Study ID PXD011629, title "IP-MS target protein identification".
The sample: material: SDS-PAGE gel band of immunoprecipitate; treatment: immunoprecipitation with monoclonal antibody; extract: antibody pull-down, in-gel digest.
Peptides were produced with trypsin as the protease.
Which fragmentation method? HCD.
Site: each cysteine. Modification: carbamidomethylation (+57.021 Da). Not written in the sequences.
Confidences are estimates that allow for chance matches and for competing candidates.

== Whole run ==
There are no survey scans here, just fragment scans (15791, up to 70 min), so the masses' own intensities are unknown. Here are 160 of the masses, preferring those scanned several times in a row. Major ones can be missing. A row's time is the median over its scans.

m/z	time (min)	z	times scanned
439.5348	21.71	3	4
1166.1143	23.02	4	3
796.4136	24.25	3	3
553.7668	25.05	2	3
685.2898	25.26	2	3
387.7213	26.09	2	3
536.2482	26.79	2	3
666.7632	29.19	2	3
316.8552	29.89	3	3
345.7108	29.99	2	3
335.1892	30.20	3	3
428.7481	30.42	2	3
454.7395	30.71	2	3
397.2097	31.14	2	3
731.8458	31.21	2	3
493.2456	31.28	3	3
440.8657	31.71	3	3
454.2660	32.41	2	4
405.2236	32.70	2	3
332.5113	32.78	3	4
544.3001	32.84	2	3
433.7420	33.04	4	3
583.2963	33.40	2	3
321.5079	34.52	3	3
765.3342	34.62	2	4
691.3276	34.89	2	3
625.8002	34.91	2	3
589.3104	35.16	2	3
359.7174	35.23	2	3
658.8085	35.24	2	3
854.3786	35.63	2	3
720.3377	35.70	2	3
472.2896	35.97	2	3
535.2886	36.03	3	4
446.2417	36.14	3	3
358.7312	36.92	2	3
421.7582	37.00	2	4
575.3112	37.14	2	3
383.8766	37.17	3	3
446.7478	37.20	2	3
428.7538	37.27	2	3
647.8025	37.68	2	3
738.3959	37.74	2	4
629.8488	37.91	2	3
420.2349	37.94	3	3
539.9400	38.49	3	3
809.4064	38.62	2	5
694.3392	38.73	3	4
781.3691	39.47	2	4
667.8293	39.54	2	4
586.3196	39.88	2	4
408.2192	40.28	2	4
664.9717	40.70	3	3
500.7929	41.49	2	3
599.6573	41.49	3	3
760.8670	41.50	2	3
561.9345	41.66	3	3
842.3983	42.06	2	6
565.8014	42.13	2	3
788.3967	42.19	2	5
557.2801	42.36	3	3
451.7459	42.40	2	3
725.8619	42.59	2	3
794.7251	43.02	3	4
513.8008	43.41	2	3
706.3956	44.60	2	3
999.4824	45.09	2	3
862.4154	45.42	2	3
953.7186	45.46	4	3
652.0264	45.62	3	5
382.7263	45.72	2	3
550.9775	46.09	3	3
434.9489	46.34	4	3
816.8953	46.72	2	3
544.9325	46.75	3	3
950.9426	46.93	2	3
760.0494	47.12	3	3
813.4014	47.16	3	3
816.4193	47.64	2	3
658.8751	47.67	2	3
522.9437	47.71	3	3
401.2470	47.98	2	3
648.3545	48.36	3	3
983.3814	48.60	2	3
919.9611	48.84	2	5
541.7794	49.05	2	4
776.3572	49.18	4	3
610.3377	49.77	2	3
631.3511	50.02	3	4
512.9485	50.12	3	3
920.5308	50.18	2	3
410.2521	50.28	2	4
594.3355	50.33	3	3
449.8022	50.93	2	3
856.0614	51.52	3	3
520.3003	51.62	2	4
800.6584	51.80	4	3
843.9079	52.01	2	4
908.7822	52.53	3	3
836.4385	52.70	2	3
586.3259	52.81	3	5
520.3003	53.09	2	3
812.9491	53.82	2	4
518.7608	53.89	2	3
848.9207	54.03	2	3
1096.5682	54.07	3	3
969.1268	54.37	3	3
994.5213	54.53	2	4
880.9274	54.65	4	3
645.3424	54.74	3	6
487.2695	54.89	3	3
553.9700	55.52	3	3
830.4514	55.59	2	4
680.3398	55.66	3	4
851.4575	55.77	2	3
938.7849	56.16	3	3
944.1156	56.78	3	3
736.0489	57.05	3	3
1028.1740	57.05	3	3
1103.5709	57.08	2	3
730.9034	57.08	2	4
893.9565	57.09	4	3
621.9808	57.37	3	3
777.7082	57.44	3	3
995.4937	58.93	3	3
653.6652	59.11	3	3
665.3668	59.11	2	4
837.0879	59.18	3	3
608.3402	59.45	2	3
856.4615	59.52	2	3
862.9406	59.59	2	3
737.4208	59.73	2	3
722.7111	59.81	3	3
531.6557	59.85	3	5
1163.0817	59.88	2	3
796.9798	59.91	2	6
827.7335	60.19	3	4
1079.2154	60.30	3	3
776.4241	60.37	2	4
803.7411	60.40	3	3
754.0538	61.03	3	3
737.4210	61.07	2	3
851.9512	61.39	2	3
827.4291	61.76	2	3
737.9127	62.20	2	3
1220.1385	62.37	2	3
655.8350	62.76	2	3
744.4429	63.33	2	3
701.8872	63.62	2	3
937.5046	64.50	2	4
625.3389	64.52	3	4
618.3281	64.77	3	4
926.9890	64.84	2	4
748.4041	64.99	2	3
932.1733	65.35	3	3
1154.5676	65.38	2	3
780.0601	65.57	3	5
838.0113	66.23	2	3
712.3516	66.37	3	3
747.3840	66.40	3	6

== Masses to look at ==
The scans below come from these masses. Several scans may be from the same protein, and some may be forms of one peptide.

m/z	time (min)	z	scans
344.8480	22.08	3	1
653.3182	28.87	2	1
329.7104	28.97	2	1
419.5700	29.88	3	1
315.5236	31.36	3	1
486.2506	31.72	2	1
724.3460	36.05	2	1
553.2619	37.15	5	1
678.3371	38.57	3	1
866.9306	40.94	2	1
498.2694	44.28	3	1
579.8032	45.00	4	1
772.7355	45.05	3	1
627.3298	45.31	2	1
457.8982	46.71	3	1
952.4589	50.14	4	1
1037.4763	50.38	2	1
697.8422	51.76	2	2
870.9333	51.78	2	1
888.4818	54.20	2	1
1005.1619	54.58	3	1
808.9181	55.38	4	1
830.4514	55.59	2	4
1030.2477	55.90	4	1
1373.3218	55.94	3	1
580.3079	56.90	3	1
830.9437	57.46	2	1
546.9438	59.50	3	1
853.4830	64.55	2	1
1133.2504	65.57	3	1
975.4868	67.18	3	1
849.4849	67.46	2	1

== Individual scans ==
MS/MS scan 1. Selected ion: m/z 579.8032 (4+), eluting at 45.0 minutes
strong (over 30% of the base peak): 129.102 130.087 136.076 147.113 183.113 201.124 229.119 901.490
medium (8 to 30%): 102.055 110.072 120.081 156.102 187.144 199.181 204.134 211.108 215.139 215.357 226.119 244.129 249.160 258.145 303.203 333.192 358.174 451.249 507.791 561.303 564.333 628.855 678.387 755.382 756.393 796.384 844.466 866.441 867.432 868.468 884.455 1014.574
ID: EVLDKNDM(+15.99)VELLGPRPFAEK
Assignment confidence: fairly confident, 90%
Alternative assignments: none
From: Mitochondrial inner membrane m-AAA protease component AFG3L2 (AFG3L2, Q9Y4W6, Homo sapiens)
Matched peaks: 102.06 a1, 120.08 immonium F, 129.10 y1-18, 130.09 y1-17, 147.11 y1, 201.12 a2, 211.11 b2-18, 229.12 b2, 244.13 internal DK, 258.15 y2-18, 358.17 internal DKN, 451.25 y8^2, 507.79 y9^2, 564.33 y10^2, 628.86 y11^2, 678.39 y12^2, 796.38 b7-18, 844.47 y7, 866.44 y15^2, 884.46 y8-17, 901.49 y8, 1014.57 y9

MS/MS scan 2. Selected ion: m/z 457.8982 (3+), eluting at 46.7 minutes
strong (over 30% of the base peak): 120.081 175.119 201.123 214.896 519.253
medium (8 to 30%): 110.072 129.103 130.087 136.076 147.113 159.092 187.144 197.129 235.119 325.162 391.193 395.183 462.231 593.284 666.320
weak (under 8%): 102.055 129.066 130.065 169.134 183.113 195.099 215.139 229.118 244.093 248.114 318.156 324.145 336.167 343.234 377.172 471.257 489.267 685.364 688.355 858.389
ID: TPHWALFGASER
Assignment confidence: confident, 99%
Alternative assignments: none
From: S-adenosyl-L-methionine-dependent tRNA 4-demethylwyosine synthase TYW1 (TYW1, Q9NV66, Homo sapiens)
Matched peaks: 102.06 immonium E, 110.07 immonium H, 120.08 immonium F, 129.07 internal GA, 159.09 immonium W, 175.12 y1, 235.12 internal PH, 318.16 b3-18, 324.15 internal HW, 336.17 b3, 391.19 y3, 395.18 internal HWA, 462.23 y4, 519.25 y5, 593.28 b5, 666.32 y6, 688.36 b6-18

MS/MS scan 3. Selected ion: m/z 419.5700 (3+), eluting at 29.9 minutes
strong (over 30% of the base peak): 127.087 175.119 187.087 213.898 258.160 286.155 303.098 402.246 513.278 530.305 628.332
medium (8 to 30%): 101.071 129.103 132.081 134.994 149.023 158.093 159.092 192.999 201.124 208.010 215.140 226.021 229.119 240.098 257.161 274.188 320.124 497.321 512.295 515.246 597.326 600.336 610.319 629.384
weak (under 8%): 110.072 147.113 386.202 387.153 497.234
ID: KQEELVQQVR
Assignment confidence: confident, 99%
Alternative assignments: none
From: Methyl-CpG-binding domain protein 3 (MBD3, O95983, Homo sapiens)
Matched peaks: 101.07 immonium Q, 158.09 y1-17, 175.12 y1, 257.16 b2, 274.19 y2, 386.20 b3, 387.15 internal QEE, 402.25 y3, 497.23 b4-18, 512.30 y4-18, 513.28 y4-17, 515.25 b4, 530.31 y4, 600.34 a5, 610.32 b5-18, 628.33 b5

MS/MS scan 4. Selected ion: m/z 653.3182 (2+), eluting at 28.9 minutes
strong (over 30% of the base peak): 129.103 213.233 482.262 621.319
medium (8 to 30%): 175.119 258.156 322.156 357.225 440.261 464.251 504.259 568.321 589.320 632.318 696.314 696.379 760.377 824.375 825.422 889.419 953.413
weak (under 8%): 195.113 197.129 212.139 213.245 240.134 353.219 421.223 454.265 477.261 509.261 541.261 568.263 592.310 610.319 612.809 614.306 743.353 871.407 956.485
ID: (-17.03)-QLKEQQM(+15.99)VM(+15.99)R
Assignment confidence: confident, 99%
Alternative assignments: none
From: Protein transport protein Sec61 subunit alpha isoform 1 (SEC61A1, P61619, Homo sapiens) (or a close relative)
Matched peaks: 175.12 y1, 197.13 a2, 258.16 y2-64, 322.16 y2, 353.22 b3, 357.23 y3-64, 421.22 y3, 454.27 a4, 464.25 b4-18, 482.26 b4, 504.26 y4-64, 509.26 y8-64^2, 541.26 y8^2, 568.26 y4, 592.31 b5-18, 610.32 b5, 621.32 prec-64^2, 632.32 y5-64, 696.31 y5, 760.38 y6-64, 824.38 y6, 889.42 y7-64, 953.41 y7

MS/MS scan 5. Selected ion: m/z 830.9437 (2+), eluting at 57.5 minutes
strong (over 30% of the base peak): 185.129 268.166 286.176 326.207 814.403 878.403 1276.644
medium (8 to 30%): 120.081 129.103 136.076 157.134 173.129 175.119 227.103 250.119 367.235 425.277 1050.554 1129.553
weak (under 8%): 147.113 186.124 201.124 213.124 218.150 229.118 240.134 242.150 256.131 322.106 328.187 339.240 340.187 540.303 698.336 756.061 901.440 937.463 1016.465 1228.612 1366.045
ID: ALTVPELTQQ(+0.98)VFDAK
Assignment confidence: tentative, 50%
Alternative assignments: ALTVPELTQ(+0.98)QVFDAK (tentative, 45%)
The site of the modification is ambiguous.
From: Tubulin beta chain (TUBB, P07437, Homo sapiens)
Matched peaks, taking the likeliest candidate: 120.08 immonium F, 129.10 y1-18, 147.11 y1, 157.13 a2, 185.13 b2, 201.12 y2-17, 218.15 y2, 227.10 internal PE, 229.12 internal Q(+0.98)V, 268.17 b3-18, 286.18 b3, 340.19 internal PEL, 367.24 b4-18, 698.34 internal PELTQQ(+0.98), 937.46 y8, 1050.55 y9, 1276.64 y11

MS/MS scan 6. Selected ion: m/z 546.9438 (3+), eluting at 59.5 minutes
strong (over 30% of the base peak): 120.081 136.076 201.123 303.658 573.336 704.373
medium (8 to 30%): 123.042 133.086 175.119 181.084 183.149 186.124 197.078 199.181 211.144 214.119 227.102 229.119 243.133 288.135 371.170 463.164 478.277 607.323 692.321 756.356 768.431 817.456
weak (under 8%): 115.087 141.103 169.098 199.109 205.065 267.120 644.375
ID: DLIEFGM(+15.99)IPEFVGR
Assignment confidence: fairly confident, 90%
Alternative assignments: none
From: ATP-dependent clpX-like chaperone, mitochondrial (CLPX, O76031, Homo sapiens)
Matched peaks: 120.08 immonium F, 175.12 y1, 183.15 internal IP-28, 199.11 internal PE-28, 201.12 a2, 205.07 internal GM(+15.99), 211.14 internal IP, 227.10 internal PE, 229.12 b2, 243.13 internal IE, 478.28 y4, 607.32 y5, 704.37 y6, 817.46 y7

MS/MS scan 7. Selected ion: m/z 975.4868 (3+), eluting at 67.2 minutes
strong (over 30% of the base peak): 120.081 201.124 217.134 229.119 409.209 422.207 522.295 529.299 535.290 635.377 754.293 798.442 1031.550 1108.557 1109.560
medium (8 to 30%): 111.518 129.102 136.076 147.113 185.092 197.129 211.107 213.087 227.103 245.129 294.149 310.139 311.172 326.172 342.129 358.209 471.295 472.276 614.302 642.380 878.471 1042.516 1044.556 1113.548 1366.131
ID: DPPVILYDEATSSLDSITEETILGAM(+15.99)K
Assignment confidence: confident, 99%
Alternative assignments: none
From: Iron-sulfur clusters transporter ABCB7, mitochondrial (ABCB7, O75027, Homo sapiens)
Matched peaks: 129.10 y1-18, 136.08 immonium Y, 147.11 y1, 185.09 a2, 197.13 internal PV, 201.12 internal SL, 213.09 b2, 229.12 internal LD, 294.15 y2, 310.14 b3, 358.21 y4-64, 409.21 b4, 422.21 y4, 471.30 y5-64, 522.30 b5, 535.29 y5, 635.38 b6, 798.44 b7, 878.47 y8, 1042.52 b9, 1044.56 y10-64, 1108.56 y10, 1109.56 y10 13C, 1113.55 b10

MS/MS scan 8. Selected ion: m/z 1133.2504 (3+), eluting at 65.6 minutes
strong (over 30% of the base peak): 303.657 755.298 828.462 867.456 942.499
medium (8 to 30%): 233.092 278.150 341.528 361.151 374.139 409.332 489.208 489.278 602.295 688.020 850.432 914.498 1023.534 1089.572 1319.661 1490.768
ID: GPNLVESAVPEM(+15.99)IPPTLFGLTEFNPEIQVSR
Assignment confidence: tentative, 60%
Alternative assignments: none
From: RCC1-like G exchanging factor-like protein (RCC1L, Q96I51, Homo sapiens), if the peptide is right
Matched peaks: 374.14 internal PEM(+15.99), 489.28 y4, 828.46 y7, 850.43 b9-17, 867.46 b9, 942.50 y8, 1089.57 y9, 1319.66 y11

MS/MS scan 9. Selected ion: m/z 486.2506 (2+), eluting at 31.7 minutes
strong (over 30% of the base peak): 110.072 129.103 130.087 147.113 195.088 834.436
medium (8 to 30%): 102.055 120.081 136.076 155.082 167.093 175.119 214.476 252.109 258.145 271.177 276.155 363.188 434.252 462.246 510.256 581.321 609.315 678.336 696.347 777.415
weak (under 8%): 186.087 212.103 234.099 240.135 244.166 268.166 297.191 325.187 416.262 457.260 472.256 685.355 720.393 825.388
ID: HGGPLFSEK
Assignment confidence: confident, 99%
Alternative assignments: none
From: Ras-related protein Rab-43 (RAB43, Q86YS6, Homo sapiens)
Matched peaks: 102.06 immonium E, 110.07 immonium H, 120.08 immonium F, 129.10 y1-18, 130.09 y1-17, 147.11 y1, 155.08 internal GP, 167.09 a2, 195.09 b2, 212.10 internal GGP, 234.10 b3-18, 252.11 b3, 258.15 y2-18, 268.17 internal GPL, 276.16 y2, 325.19 internal GGPL, 363.19 y3, 434.25 a5, 462.25 b5, 510.26 y4, 581.32 a6, 609.32 b6, 678.34 b7-18, 696.35 b7, 720.39 y6, 777.42 y7, 825.39 b8, 834.44 y8

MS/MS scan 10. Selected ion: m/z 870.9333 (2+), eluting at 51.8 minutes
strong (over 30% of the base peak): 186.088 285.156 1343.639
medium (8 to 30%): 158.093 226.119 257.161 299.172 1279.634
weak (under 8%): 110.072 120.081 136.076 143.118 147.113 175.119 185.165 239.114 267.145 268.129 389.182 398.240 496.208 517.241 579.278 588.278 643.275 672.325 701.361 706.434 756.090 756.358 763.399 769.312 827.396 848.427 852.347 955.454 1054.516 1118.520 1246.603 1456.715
ID: NAVIPQYQALFSM(+15.99)DK
Assignment confidence: confident, 99%
Alternative assignments: none
From: ATP-dependent clpX-like chaperone, mitochondrial (CLPX, O76031, Homo sapiens)
Matched peaks: 120.08 immonium F, 136.08 immonium Y, 147.11 y1, 158.09 a2, 186.09 b2, 226.12 internal PQ, 257.16 a3, 267.15 b3-18, 268.13 b3-17, 285.16 b3, 389.18 internal PQY, 398.24 b4, 496.21 y4, 517.24 internal PQYQ, 579.28 y5-64, 588.28 internal PQYQA, 643.28 y5, 672.33 y11^2, 701.36 internal PQYQAL, 756.36 y6, 763.40 y7-64, 827.40 y7, 955.45 y8, 1054.52 y9-64, 1118.52 y9, 1279.63 y11-64, 1343.64 y11, 1456.72 y12

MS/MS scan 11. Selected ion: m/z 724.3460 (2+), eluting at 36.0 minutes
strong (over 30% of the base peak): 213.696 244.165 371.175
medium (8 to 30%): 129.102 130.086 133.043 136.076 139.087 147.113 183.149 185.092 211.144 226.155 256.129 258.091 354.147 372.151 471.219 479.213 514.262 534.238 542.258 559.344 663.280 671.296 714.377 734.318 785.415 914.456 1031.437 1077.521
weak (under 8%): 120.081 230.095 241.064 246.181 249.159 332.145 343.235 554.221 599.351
ID: not identified

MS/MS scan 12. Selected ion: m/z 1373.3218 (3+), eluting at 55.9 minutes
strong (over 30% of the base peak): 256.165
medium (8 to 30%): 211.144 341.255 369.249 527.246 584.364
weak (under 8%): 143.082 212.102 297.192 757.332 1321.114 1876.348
ID: AALIPGGLSDGQFYSPPESEAGSEEAEEKQDSEKPLLEL
Assignment confidence: tentative, 60%
Alternative assignments: none
From: STARD3 N-terminal-like protein (STARD3NL, O95772, Homo sapiens), if the peptide is right
Matched peaks: 143.08 b2, 211.14 internal IP, 212.10 internal PGG, 256.17 b3, 341.26 a4, 369.25 b4, 527.25 internal PGGLSD, 584.36 y5, 1321.11 y24^2

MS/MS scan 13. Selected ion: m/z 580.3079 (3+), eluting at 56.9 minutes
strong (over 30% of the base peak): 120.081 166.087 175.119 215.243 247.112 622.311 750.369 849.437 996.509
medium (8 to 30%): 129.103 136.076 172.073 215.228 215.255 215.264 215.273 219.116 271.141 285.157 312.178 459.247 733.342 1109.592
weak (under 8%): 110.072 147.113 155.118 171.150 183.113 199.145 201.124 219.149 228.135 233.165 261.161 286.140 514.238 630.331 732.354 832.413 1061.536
ID: VM(+15.99)VNGILFVQYFHR
Assignment confidence: confident, 99%
Alternative assignments: none
From: Galectin-9 (LGALS9, O00182, Homo sapiens)
Matched peaks: 110.07 immonium H, 120.08 immonium F, 136.08 immonium Y, 172.07 internal NG, 175.12 y1, 183.11 b2-64, 219.12 a2, 228.14 internal VQ, 233.17 internal LF-28, 247.11 b2, 261.16 internal LF, 271.14 internal VNG, 285.16 internal NGI, 312.18 y2, 459.25 y3, 622.31 y4, 630.33 b6, 733.34 y5-17, 750.37 y5, 832.41 y6-17, 849.44 y6, 996.51 y7, 1109.59 y8

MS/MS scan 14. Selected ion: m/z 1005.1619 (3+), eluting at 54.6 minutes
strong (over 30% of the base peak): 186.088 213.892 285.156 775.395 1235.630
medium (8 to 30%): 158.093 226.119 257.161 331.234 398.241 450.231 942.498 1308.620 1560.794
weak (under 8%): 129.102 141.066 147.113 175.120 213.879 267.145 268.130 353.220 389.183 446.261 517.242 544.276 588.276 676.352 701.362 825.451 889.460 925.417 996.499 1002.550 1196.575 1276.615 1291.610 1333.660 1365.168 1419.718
Against scan 10, this peptide measures about 1272.61 Da heavier. The peaks in common include that scan's b2, b3, b4 and y1. Moved by the same mass, divided by the ion's charge: that scan's y11^2 to 1308.62 (y22^2 here).
ID: NAVIPQYQALFSM(+15.99)DKCELNVTEDALK
Assignment confidence: fairly confident, 90%
Alternative assignments: none
From: ATP-dependent clpX-like chaperone, mitochondrial (CLPX, O76031, Homo sapiens)
Matched peaks: 129.10 y1-18, 147.11 y1, 158.09 a2, 186.09 b2, 226.12 internal PQ, 257.16 a3, 267.15 b3-18, 268.13 b3-17, 285.16 b3, 331.23 y3, 389.18 internal PQY, 398.24 b4, 446.26 y4, 517.24 internal PQYQ, 588.28 internal PQYQA, 676.35 y6, 701.36 y12-18^2, 889.46 y8, 1002.55 y9, 1276.62 y22-64^2, 1308.62 y22^2, 1365.17 y23^2, 1419.72 y12

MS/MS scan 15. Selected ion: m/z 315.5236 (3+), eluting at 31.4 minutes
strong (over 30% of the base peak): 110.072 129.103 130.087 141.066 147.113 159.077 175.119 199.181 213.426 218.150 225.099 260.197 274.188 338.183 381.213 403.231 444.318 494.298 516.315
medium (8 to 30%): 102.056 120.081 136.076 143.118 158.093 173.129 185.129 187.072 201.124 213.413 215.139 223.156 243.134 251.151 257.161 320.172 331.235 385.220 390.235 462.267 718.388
ID: ILSHIYAK
Assignment confidence: confident, 99%
Alternative assignments: none
From: Phosphorylase b kinase regulatory subunit alpha, liver isoform (PHKA2, P46019, Homo sapiens)
Matched peaks: 110.07 immonium H, 129.10 y1-18, 130.09 y1-17, 136.08 immonium Y, 147.11 y1, 199.18 a2, 201.12 y2-17, 218.15 y2, 320.17 internal LSH-18, 338.18 internal LSH, 381.21 y3, 494.30 y4, 718.39 y6

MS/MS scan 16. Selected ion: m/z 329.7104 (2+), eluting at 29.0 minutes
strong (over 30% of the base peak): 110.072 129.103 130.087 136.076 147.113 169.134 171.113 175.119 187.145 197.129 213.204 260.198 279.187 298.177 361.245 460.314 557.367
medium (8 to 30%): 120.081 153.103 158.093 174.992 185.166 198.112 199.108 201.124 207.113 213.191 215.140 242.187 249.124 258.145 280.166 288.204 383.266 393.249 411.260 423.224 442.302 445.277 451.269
ID: unidentified

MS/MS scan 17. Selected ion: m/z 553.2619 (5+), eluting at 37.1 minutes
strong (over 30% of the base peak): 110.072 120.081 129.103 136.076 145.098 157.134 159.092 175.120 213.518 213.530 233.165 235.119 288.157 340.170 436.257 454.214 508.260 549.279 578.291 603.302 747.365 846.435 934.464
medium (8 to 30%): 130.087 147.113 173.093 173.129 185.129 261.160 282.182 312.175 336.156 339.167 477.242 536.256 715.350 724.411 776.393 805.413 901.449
ID: GTHHGLLANPHSIYSEM(+15.99)WHTQSSR
Assignment confidence: fairly confident, 90%
Alternative assignments: none
From: Iron-sulfur clusters transporter ABCB7, mitochondrial (ABCB7, O75027, Homo sapiens)
Matched peaks: 110.07 immonium H, 136.08 immonium Y, 159.09 immonium W, 175.12 y1, 477.24 y4, 578.29 y5, 603.30 b6, 715.35 y6

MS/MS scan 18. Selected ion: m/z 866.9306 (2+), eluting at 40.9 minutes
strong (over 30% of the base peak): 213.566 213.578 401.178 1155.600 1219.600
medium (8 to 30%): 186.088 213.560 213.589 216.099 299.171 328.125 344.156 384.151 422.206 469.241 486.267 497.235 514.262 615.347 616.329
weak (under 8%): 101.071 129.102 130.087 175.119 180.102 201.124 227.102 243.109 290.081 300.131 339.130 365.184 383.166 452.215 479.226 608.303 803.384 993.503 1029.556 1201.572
ID: TNQGIPELNASSVGM(+15.99)AK
Assignment confidence: confident, 99%
Alternative assignments: none
From: Phosphorylase b kinase regulatory subunit alpha, liver isoform (PHKA2, P46019, Homo sapiens)
Matched peaks: 101.07 immonium Q, 129.10 y1-18, 130.09 y1-17, 186.09 internal QG, 201.12 y2-17, 216.10 b2, 227.10 internal PE, 243.11 internal NQ, 299.17 internal QGI, 300.13 internal NQG, 344.16 b3, 365.18 y3, 383.17 b4-18, 384.15 b4-17, 401.18 b4, 422.21 y4, 486.27 a5, 497.24 b5-17, 514.26 b5, 608.30 y6, 993.50 y10, 1155.60 y12-64, 1219.60 y12

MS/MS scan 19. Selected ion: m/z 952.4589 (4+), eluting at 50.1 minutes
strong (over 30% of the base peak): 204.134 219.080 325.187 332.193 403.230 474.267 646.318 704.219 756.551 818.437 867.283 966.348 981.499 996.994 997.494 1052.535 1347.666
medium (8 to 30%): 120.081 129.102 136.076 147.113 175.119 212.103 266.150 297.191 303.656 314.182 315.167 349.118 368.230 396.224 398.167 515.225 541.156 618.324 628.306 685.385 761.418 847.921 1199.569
ID: APGGLSYPAASPTPHAAFLADPVSNM(+15.99)AM(+15.99)AYGSSLAAQGK
Assignment confidence: fairly confident, 90%
Alternative assignments: none
From: Protein YIF1B (YIF1B, Q5BJH7, Homo sapiens)
Matched peaks: 120.08 immonium F, 129.10 y1-18, 136.08 immonium Y, 147.11 y1, 204.13 y2, 212.10 internal PGG, 219.08 internal M(+15.99)A, 314.18 y3-18, 315.17 y3-17, 325.19 internal PGGL, 332.19 y3, 349.12 internal SNM(+15.99), 368.23 a5, 396.22 b5, 403.23 y4, 474.27 y5, 618.32 a7, 628.31 b7-18, 646.32 b7, 761.42 y8, 818.44 y9, 981.50 y10, 996.99 b21^2, 997.49 b21^2 13C, 1052.54 y11, 1199.57 y12

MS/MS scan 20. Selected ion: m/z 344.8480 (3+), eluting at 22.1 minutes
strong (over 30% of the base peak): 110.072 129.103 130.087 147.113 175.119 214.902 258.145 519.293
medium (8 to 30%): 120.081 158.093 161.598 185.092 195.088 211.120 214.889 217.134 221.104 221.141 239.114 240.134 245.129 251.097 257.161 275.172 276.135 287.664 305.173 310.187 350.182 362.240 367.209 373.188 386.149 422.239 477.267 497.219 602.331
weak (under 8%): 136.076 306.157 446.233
ID: KTHM(+15.99)PFQK
Assignment confidence: confident, 99%
Alternative assignments: none
From: Galectin-9 (LGALS9, O00182, Homo sapiens)
Matched peaks: 110.07 immonium H, 120.08 immonium F, 129.10 y1-18, 130.09 y1-17, 147.11 y1, 211.12 internal TH-28, 217.13 internal PF-28, 221.10 internal TH-18, 239.11 internal TH, 245.13 internal PF, 257.16 y2-18, 258.15 y2-17, 275.17 y2, 276.14 internal FQ, 350.18 b3-17, 367.21 b3, 373.19 internal PFQ, 386.15 internal THM(+15.99), 422.24 y3, 497.22 b4-17, 519.29 y4, 602.33 y5-64

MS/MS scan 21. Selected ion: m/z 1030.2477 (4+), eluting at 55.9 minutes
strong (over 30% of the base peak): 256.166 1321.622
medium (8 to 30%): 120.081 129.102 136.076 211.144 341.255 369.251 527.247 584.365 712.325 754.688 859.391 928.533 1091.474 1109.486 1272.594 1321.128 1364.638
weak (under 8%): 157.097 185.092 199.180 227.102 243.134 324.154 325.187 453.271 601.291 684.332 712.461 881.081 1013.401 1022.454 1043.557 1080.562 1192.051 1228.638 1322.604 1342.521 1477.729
ID: AALIPGGLSDGQFYSPPESEAGSEEAEEKQDSEKPLLEL
Assignment confidence: fairly confident, 90%
Alternative assignments: none
From: STARD3 N-terminal-like protein (STARD3NL, O95772, Homo sapiens)
Matched peaks: 120.08 immonium F, 136.08 immonium Y, 157.10 internal SP-28, 185.09 internal SP, 211.14 internal IP, 227.10 internal PE, 243.13 y2-18, 256.17 b3, 324.15 internal PPE, 325.19 internal IPGG, 341.26 a4, 369.25 b4, 453.27 internal PLLE, 527.25 internal PGGLSD, 584.37 y5, 712.46 y6, 881.08 y24^3, 928.53 y8, 1043.56 y9, 1080.56 b12, 1272.59 y23^2, 1321.13 y24^2, 1321.62 y24^2 13C, 1364.64 y25^2, 1477.73 b15

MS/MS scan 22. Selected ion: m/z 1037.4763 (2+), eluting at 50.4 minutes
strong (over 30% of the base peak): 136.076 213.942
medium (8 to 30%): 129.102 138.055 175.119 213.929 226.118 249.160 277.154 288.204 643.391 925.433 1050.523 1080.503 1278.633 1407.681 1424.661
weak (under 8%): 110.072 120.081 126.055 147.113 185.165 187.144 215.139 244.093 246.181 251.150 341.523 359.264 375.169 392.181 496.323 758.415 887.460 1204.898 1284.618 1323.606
ID: YLDQM(+15.99)EDLYEDFHIVK
Assignment confidence: confident, 99%
Alternative assignments: none
From: ATPase GET3 (GET3, O43681, Homo sapiens)
Matched peaks: 110.07 immonium H, 120.08 immonium F, 129.10 y1-18, 136.08 immonium Y, 147.11 y1, 244.09 internal DQ, 246.18 y2, 249.16 a2, 251.15 internal HI, 277.15 b2, 359.26 y3, 392.18 b3, 496.32 y4, 643.39 y5, 758.42 y6, 887.46 y7, 1050.52 y8, 1278.63 y10, 1407.68 y11

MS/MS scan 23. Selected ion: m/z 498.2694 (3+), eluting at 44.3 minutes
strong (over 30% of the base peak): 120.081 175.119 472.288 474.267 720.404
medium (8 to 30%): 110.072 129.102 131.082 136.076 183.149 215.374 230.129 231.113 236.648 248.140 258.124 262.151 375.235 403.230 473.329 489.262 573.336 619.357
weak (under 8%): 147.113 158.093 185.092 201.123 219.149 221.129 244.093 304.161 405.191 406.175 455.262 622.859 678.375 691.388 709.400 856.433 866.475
ID: M(+15.99)TGRPTLTFPISR
Assignment confidence: confident, 99%
Alternative assignments: none
From: Phosphorylase b kinase regulatory subunit alpha, liver isoform (PHKA2, P46019, Homo sapiens)
Matched peaks: 120.08 immonium F, 158.09 y1-17, 175.12 y1, 185.09 b2-64, 201.12 internal IS, 236.65 y4^2, 262.15 y2, 375.24 y3, 455.26 y4-17, 472.29 y4, 619.36 y5, 622.86 y11^2, 709.40 b7-64, 720.40 y6, 856.43 b8-18

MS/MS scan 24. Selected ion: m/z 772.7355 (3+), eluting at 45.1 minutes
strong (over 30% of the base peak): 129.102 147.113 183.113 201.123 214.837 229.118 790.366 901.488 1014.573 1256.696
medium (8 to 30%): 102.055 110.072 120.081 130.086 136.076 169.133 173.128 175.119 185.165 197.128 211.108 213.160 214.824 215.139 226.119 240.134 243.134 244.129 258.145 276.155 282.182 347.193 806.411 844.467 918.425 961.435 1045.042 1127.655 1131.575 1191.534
The same neutral mass as scan 1, at another charge and at about the same time. Shared peaks include scan 1's b2, y1, y7, y8 and y9.
ID: EVLDKNDM(+15.99)VELLGPRPFAEK
Assignment confidence: confident, 99%
Alternative assignments: none
From: Mitochondrial inner membrane m-AAA protease component AFG3L2 (AFG3L2, Q9Y4W6, Homo sapiens)
Matched peaks: 102.06 a1, 120.08 immonium F, 129.10 y1-18, 130.09 y1-17, 147.11 y1, 185.17 internal VL-28, 201.12 a2, 211.11 b2-18, 213.16 internal VL, 215.14 internal EL-28, 229.12 b2, 243.13 internal EL, 244.13 internal DK, 258.15 y2-18, 276.16 y2, 347.19 y3, 844.47 y7, 901.49 y8, 961.44 b8, 1014.57 y9, 1127.66 y10, 1256.70 y11

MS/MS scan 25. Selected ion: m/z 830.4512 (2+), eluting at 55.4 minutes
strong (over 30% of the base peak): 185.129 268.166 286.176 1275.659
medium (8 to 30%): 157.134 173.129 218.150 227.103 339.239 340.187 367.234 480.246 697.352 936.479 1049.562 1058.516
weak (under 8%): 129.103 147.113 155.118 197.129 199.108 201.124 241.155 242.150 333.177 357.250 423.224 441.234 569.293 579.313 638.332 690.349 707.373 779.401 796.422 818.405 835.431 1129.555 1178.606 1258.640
ID: ALTVPELTQQVFDAK
Assignment confidence: confident, 99%
Alternative assignments: none
From: Tubulin beta chain (TUBB, P07437, Homo sapiens)
Matched peaks: 129.10 y1-18, 147.11 y1, 157.13 a2, 185.13 b2, 197.13 internal VP, 199.11 internal PE-28, 201.12 y2-17, 218.15 y2, 227.10 internal PE, 268.17 b3-18, 286.18 b3, 333.18 y3, 340.19 internal PEL, 367.23 b4-18, 441.23 internal PELT, 480.25 y4, 569.29 internal PELTQ, 579.31 y5, 638.33 y11^2, 690.35 y6-17, 697.35 internal PELTQQ, 707.37 y6, 818.41 y7-17, 835.43 y7, 936.48 y8, 1049.56 y9, 1178.61 y10, 1258.64 y11-17, 1275.66 y11

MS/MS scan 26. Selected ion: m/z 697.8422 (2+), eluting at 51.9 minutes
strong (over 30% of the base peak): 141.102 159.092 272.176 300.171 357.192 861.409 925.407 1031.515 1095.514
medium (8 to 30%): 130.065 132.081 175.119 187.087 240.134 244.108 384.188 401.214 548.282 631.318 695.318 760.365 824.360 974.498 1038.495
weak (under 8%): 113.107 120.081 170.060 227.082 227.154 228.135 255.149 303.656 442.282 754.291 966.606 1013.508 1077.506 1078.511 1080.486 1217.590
ID: LWGLTEM(+15.99)FPER
Assignment confidence: confident, 99%
Alternative assignments: none
From: Mitochondrial import receptor subunit TOM22 homolog (TOMM22, Q9NS69, Homo sapiens)
Matched peaks: 120.08 immonium F, 159.09 immonium W, 175.12 y1, 244.11 internal WG, 272.18 a2, 300.17 b2, 357.19 b3, 384.19 y3-17, 401.21 y3, 548.28 y4, 631.32 y5-64, 695.32 y5, 760.37 y6-64, 824.36 y6, 861.41 y7-64, 925.41 y7, 974.50 y8-64, 1031.52 y9-64, 1038.50 y8, 1077.51 y9-18, 1078.51 y9-18 13C, 1095.51 y9, 1217.59 y10-64

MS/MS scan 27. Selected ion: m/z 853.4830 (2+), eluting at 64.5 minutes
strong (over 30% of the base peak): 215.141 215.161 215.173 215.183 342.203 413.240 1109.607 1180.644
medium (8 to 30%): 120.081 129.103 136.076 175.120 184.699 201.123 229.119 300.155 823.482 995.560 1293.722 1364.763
ID: DLIALANTAGEVLLHR
Assignment confidence: confident, 99%
Alternative assignments: none
From: Anaphase-promoting complex subunit 4 (ANAPC4, Q9UJX5, Homo sapiens)
Matched peaks: 175.12 y1, 201.12 a2, 229.12 b2, 342.20 b3, 413.24 b4, 823.48 y7, 995.56 y9, 1109.61 y10, 1180.64 y11, 1293.72 y12, 1364.76 y13

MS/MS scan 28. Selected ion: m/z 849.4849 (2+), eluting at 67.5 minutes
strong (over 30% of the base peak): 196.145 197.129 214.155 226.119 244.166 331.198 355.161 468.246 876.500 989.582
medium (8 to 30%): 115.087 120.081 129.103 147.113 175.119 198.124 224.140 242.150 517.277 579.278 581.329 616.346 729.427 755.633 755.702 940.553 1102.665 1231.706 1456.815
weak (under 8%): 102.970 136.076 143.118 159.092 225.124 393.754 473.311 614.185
ID: QLPQEIIFLVWSPK
Assignment confidence: confident, 99%
Alternative assignments: none
From: Anaphase-promoting complex subunit 4 (ANAPC4, Q9UJX5, Homo sapiens)
Matched peaks: 120.08 immonium F, 129.10 y1-18, 147.11 y1, 159.09 immonium W, 198.12 internal PQ-28, 214.16 a2, 224.14 b2-18, 225.12 b2-17, 226.12 internal PQ, 242.15 b2, 244.17 y2, 331.20 y3, 355.16 internal PQE, 468.25 internal LPQE, 473.31 internal IFLV, 517.28 y4, 579.28 b5-17, 581.33 internal PQEII, 616.35 y5, 729.43 y6, 876.50 y7, 989.58 y8, 1102.67 y9, 1231.71 y10, 1456.82 y12

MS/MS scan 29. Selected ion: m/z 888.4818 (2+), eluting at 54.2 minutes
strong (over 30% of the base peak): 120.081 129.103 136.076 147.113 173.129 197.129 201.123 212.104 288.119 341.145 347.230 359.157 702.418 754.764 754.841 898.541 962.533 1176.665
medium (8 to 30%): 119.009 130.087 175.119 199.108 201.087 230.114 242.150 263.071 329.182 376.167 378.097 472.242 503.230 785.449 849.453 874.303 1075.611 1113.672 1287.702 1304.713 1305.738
ID: ASAELQTLLM(+15.99)NQLTVK
Assignment confidence: confident, 99%
Alternative assignments: none
From: Anaphase-promoting complex subunit 4 (ANAPC4, Q9UJX5, Homo sapiens)
Matched peaks: 129.10 y1-18, 130.09 y1-17, 147.11 y1, 173.13 internal TV-28, 201.09 internal AE, 201.12 internal TV, 212.10 b3-18, 230.11 b3, 242.15 internal LQ, 288.12 internal SAE, 341.15 b4-18, 347.23 y3, 359.16 b4, 472.24 b5, 503.23 internal LM(+15.99)NQ, 702.42 y6, 785.45 y7-64, 849.45 y7, 898.54 y8-64, 962.53 y8, 1075.61 y9, 1176.67 y10, 1287.70 y11-17, 1304.71 y11

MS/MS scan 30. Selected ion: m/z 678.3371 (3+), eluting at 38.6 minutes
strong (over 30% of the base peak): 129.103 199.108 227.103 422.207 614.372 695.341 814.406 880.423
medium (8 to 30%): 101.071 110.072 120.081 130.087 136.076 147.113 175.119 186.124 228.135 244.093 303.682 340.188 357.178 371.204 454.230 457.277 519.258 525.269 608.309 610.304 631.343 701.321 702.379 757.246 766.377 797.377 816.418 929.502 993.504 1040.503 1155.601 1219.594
Compared with scan 18, the neutral mass is about 300.14 Da heavier. The peaks in common include that scan's y4, y6, y10 and y12. Moved by the same mass: scan 18's b4 to 701.32 (b7 here), b5 to 814.41 (b8 here).
ID: GDKTNQGIPELNASSVGM(+15.99)AK
Assignment confidence: confident, 99%
Alternative assignments: none
From: Phosphorylase b kinase regulatory subunit alpha, liver isoform (PHKA2, P46019, Homo sapiens)
Matched peaks: 101.07 immonium Q, 129.10 y1-18, 130.09 y1-17, 147.11 y1, 340.19 internal IPE, 357.18 internal ELN, 422.21 y4, 454.23 internal PELN, 457.28 y5-64, 525.27 internal PELNA, 608.31 y6, 610.30 y12^2, 631.34 y7-64, 695.34 y7, 701.32 b7, 702.38 y8-64, 766.38 y8, 797.38 b8-17, 814.41 b8, 816.42 y9-64, 880.42 y9, 929.50 y10-64, 993.50 y10, 1040.50 b10, 1155.60 y12-64, 1219.59 y12

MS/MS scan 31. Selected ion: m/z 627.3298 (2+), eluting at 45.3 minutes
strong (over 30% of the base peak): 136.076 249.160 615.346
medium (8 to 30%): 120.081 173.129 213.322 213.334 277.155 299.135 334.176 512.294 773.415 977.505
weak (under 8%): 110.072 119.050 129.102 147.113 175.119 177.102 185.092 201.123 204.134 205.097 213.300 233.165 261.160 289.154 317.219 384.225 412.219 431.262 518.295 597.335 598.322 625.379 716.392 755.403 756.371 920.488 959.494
ID: YLGFGTPSNLGK
Assignment confidence: confident, 99%
Alternative assignments: none
From: ATP-dependent clpX-like chaperone, mitochondrial (CLPX, O76031, Homo sapiens)
Matched peaks: 120.08 immonium F, 129.10 y1-18, 136.08 immonium Y, 147.11 y1, 177.10 internal GF-28, 185.09 internal PS, 204.13 y2, 205.10 internal GF, 249.16 a2, 277.16 b2, 299.14 internal PSN, 317.22 y3, 334.18 b3, 412.22 internal PSNL, 431.26 y4, 518.30 y5, 597.34 y6-18, 598.32 y6-17, 615.35 y6, 716.39 y7, 755.40 y8-18, 773.42 y8, 920.49 y9, 959.49 y10-18, 977.51 y10

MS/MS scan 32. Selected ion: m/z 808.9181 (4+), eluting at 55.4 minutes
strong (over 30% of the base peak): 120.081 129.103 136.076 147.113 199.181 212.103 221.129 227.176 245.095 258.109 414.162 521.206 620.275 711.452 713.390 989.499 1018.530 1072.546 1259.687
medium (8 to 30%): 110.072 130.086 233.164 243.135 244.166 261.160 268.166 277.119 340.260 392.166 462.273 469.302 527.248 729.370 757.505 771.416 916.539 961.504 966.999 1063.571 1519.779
ID: LLLEPM(+15.99)FEVPNSDIVCVEVDKEVVEGKK via the M+1 peak
Assignment confidence: fairly confident, 85%
Alternative assignments: none
From: ATP-dependent clpX-like chaperone, mitochondrial (CLPX, O76031, Homo sapiens)
Matched peaks: 120.08 immonium F, 129.10 y1-18, 130.09 y1-17, 147.11 y1, 199.18 a2, 212.10 internal PN, 227.18 b2, 243.14 internal LE, 245.10 internal PM(+15.99), 277.12 internal FE, 340.26 b3, 392.17 internal PM(+15.99)F, 414.16 internal PNSD, 469.30 b4, 521.21 internal EPM(+15.99)F, 527.25 internal PNSDI, 620.28 internal PM(+15.99)FEV, 713.39 b6, 771.42 y7-17, 916.54 y8, 961.50 a8, 967.00 y17^2, 989.50 b8, 1072.55 y19^2, 1259.69 y11

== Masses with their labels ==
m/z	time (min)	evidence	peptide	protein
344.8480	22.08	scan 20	KTHM(+15.99)PFQK	LGALS9
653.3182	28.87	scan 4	(-17.03)-QLKEQQM(+15.99)VM(+15.99)R	SEC61A1 (or a close relative)
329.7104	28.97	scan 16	unknown	-
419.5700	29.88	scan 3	KQEELVQQVR	MBD3
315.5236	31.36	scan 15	ILSHIYAK	PHKA2
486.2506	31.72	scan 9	HGGPLFSEK	RAB43
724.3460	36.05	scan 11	unknown	-
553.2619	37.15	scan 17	GTHHGLLANPHSIYSEM(+15.99)WHTQSSR	ABCB7
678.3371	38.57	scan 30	GDKTNQGIPELNASSVGM(+15.99)AK	PHKA2
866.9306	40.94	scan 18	TNQGIPELNASSVGM(+15.99)AK	PHKA2
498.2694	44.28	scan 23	M(+15.99)TGRPTLTFPISR	PHKA2
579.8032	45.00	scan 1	EVLDKNDM(+15.99)VELLGPRPFAEK	AFG3L2
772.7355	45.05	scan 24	EVLDKNDM(+15.99)VELLGPRPFAEK	AFG3L2
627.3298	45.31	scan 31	YLGFGTPSNLGK	CLPX
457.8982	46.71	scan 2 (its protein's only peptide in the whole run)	TPHWALFGASER	TYW1 (rests on one peptide)
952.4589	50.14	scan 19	APGGLSYPAASPTPHAAFLADPVSNM(+15.99)AM(+15.99)AYGSSLAAQGK	YIF1B
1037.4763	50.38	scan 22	YLDQM(+15.99)EDLYEDFHIVK	GET3
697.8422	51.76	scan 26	LWGLTEM(+15.99)FPER	TOMM22
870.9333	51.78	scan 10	NAVIPQYQALFSM(+15.99)DK	CLPX
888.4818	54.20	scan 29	ASAELQTLLM(+15.99)NQLTVK	ANAPC4
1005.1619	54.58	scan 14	NAVIPQYQALFSM(+15.99)DKCELNVTEDALK	CLPX
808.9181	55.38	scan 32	LLLEPM(+15.99)FEVPNSDIVCVEVDKEVVEGKK via the M+1 peak	CLPX
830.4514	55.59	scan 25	ALTVPELTQQVFDAK	TUBB
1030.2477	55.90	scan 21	AALIPGGLSDGQFYSPPESEAGSEEAEEKQDSEKPLLEL	STARD3NL
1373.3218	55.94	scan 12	AALIPGGLSDGQFYSPPESEAGSEEAEEKQDSEKPLLEL (uncertain)	STARD3NL, if the peptide is right
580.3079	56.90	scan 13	VM(+15.99)VNGILFVQYFHR	LGALS9
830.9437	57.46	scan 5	ALTVPELTQQ(+0.98)VFDAK (site uncertain)	TUBB
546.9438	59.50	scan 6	DLIEFGM(+15.99)IPEFVGR	CLPX
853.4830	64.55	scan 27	DLIALANTAGEVLLHR	ANAPC4
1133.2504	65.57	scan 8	GPNLVESAVPEM(+15.99)IPPTLFGLTEFNPEIQVSR (uncertain)	RCC1L, if the peptide is right
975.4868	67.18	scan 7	DPPVILYDEATSSLDSITEETILGAM(+15.99)K	ABCB7
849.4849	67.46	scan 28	QLPQEIIFLVWSPK	ANAPC4

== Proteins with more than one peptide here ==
- Scans 6, 10, 14, 31 and 32: 5 peptides of ATP-dependent clpX-like chaperone, mitochondrial (CLPX, O76031, Homo sapiens). These scans cover residues 438-449, 486-499, 523-548 and 571-598 of its 633 residues.
- Scans 7 and 17: 2 peptides of Iron-sulfur clusters transporter ABCB7, mitochondrial (ABCB7, O75027, Homo sapiens). These scans cover residues 626-652 and 688-711 of its 752 residues.
- Scans 13 and 20: 2 peptides of Galectin-9 (LGALS9, O00182, Homo sapiens). These scans cover residues 88-95 and 112-125 of its 355 residues.
- Scans 15, 18, 23 and 30: 4 peptides of Phosphorylase b kinase regulatory subunit alpha, liver isoform (PHKA2, P46019, Homo sapiens). These scans cover residues 187-206, 478-485 and 556-568 of its 1235 residues.
- Scans 27, 28 and 29: 3 peptides of Anaphase-promoting complex subunit 4 (ANAPC4, Q9UJX5, Homo sapiens). These scans cover residues 18-31, 33-48 and 313-328 of its 808 residues.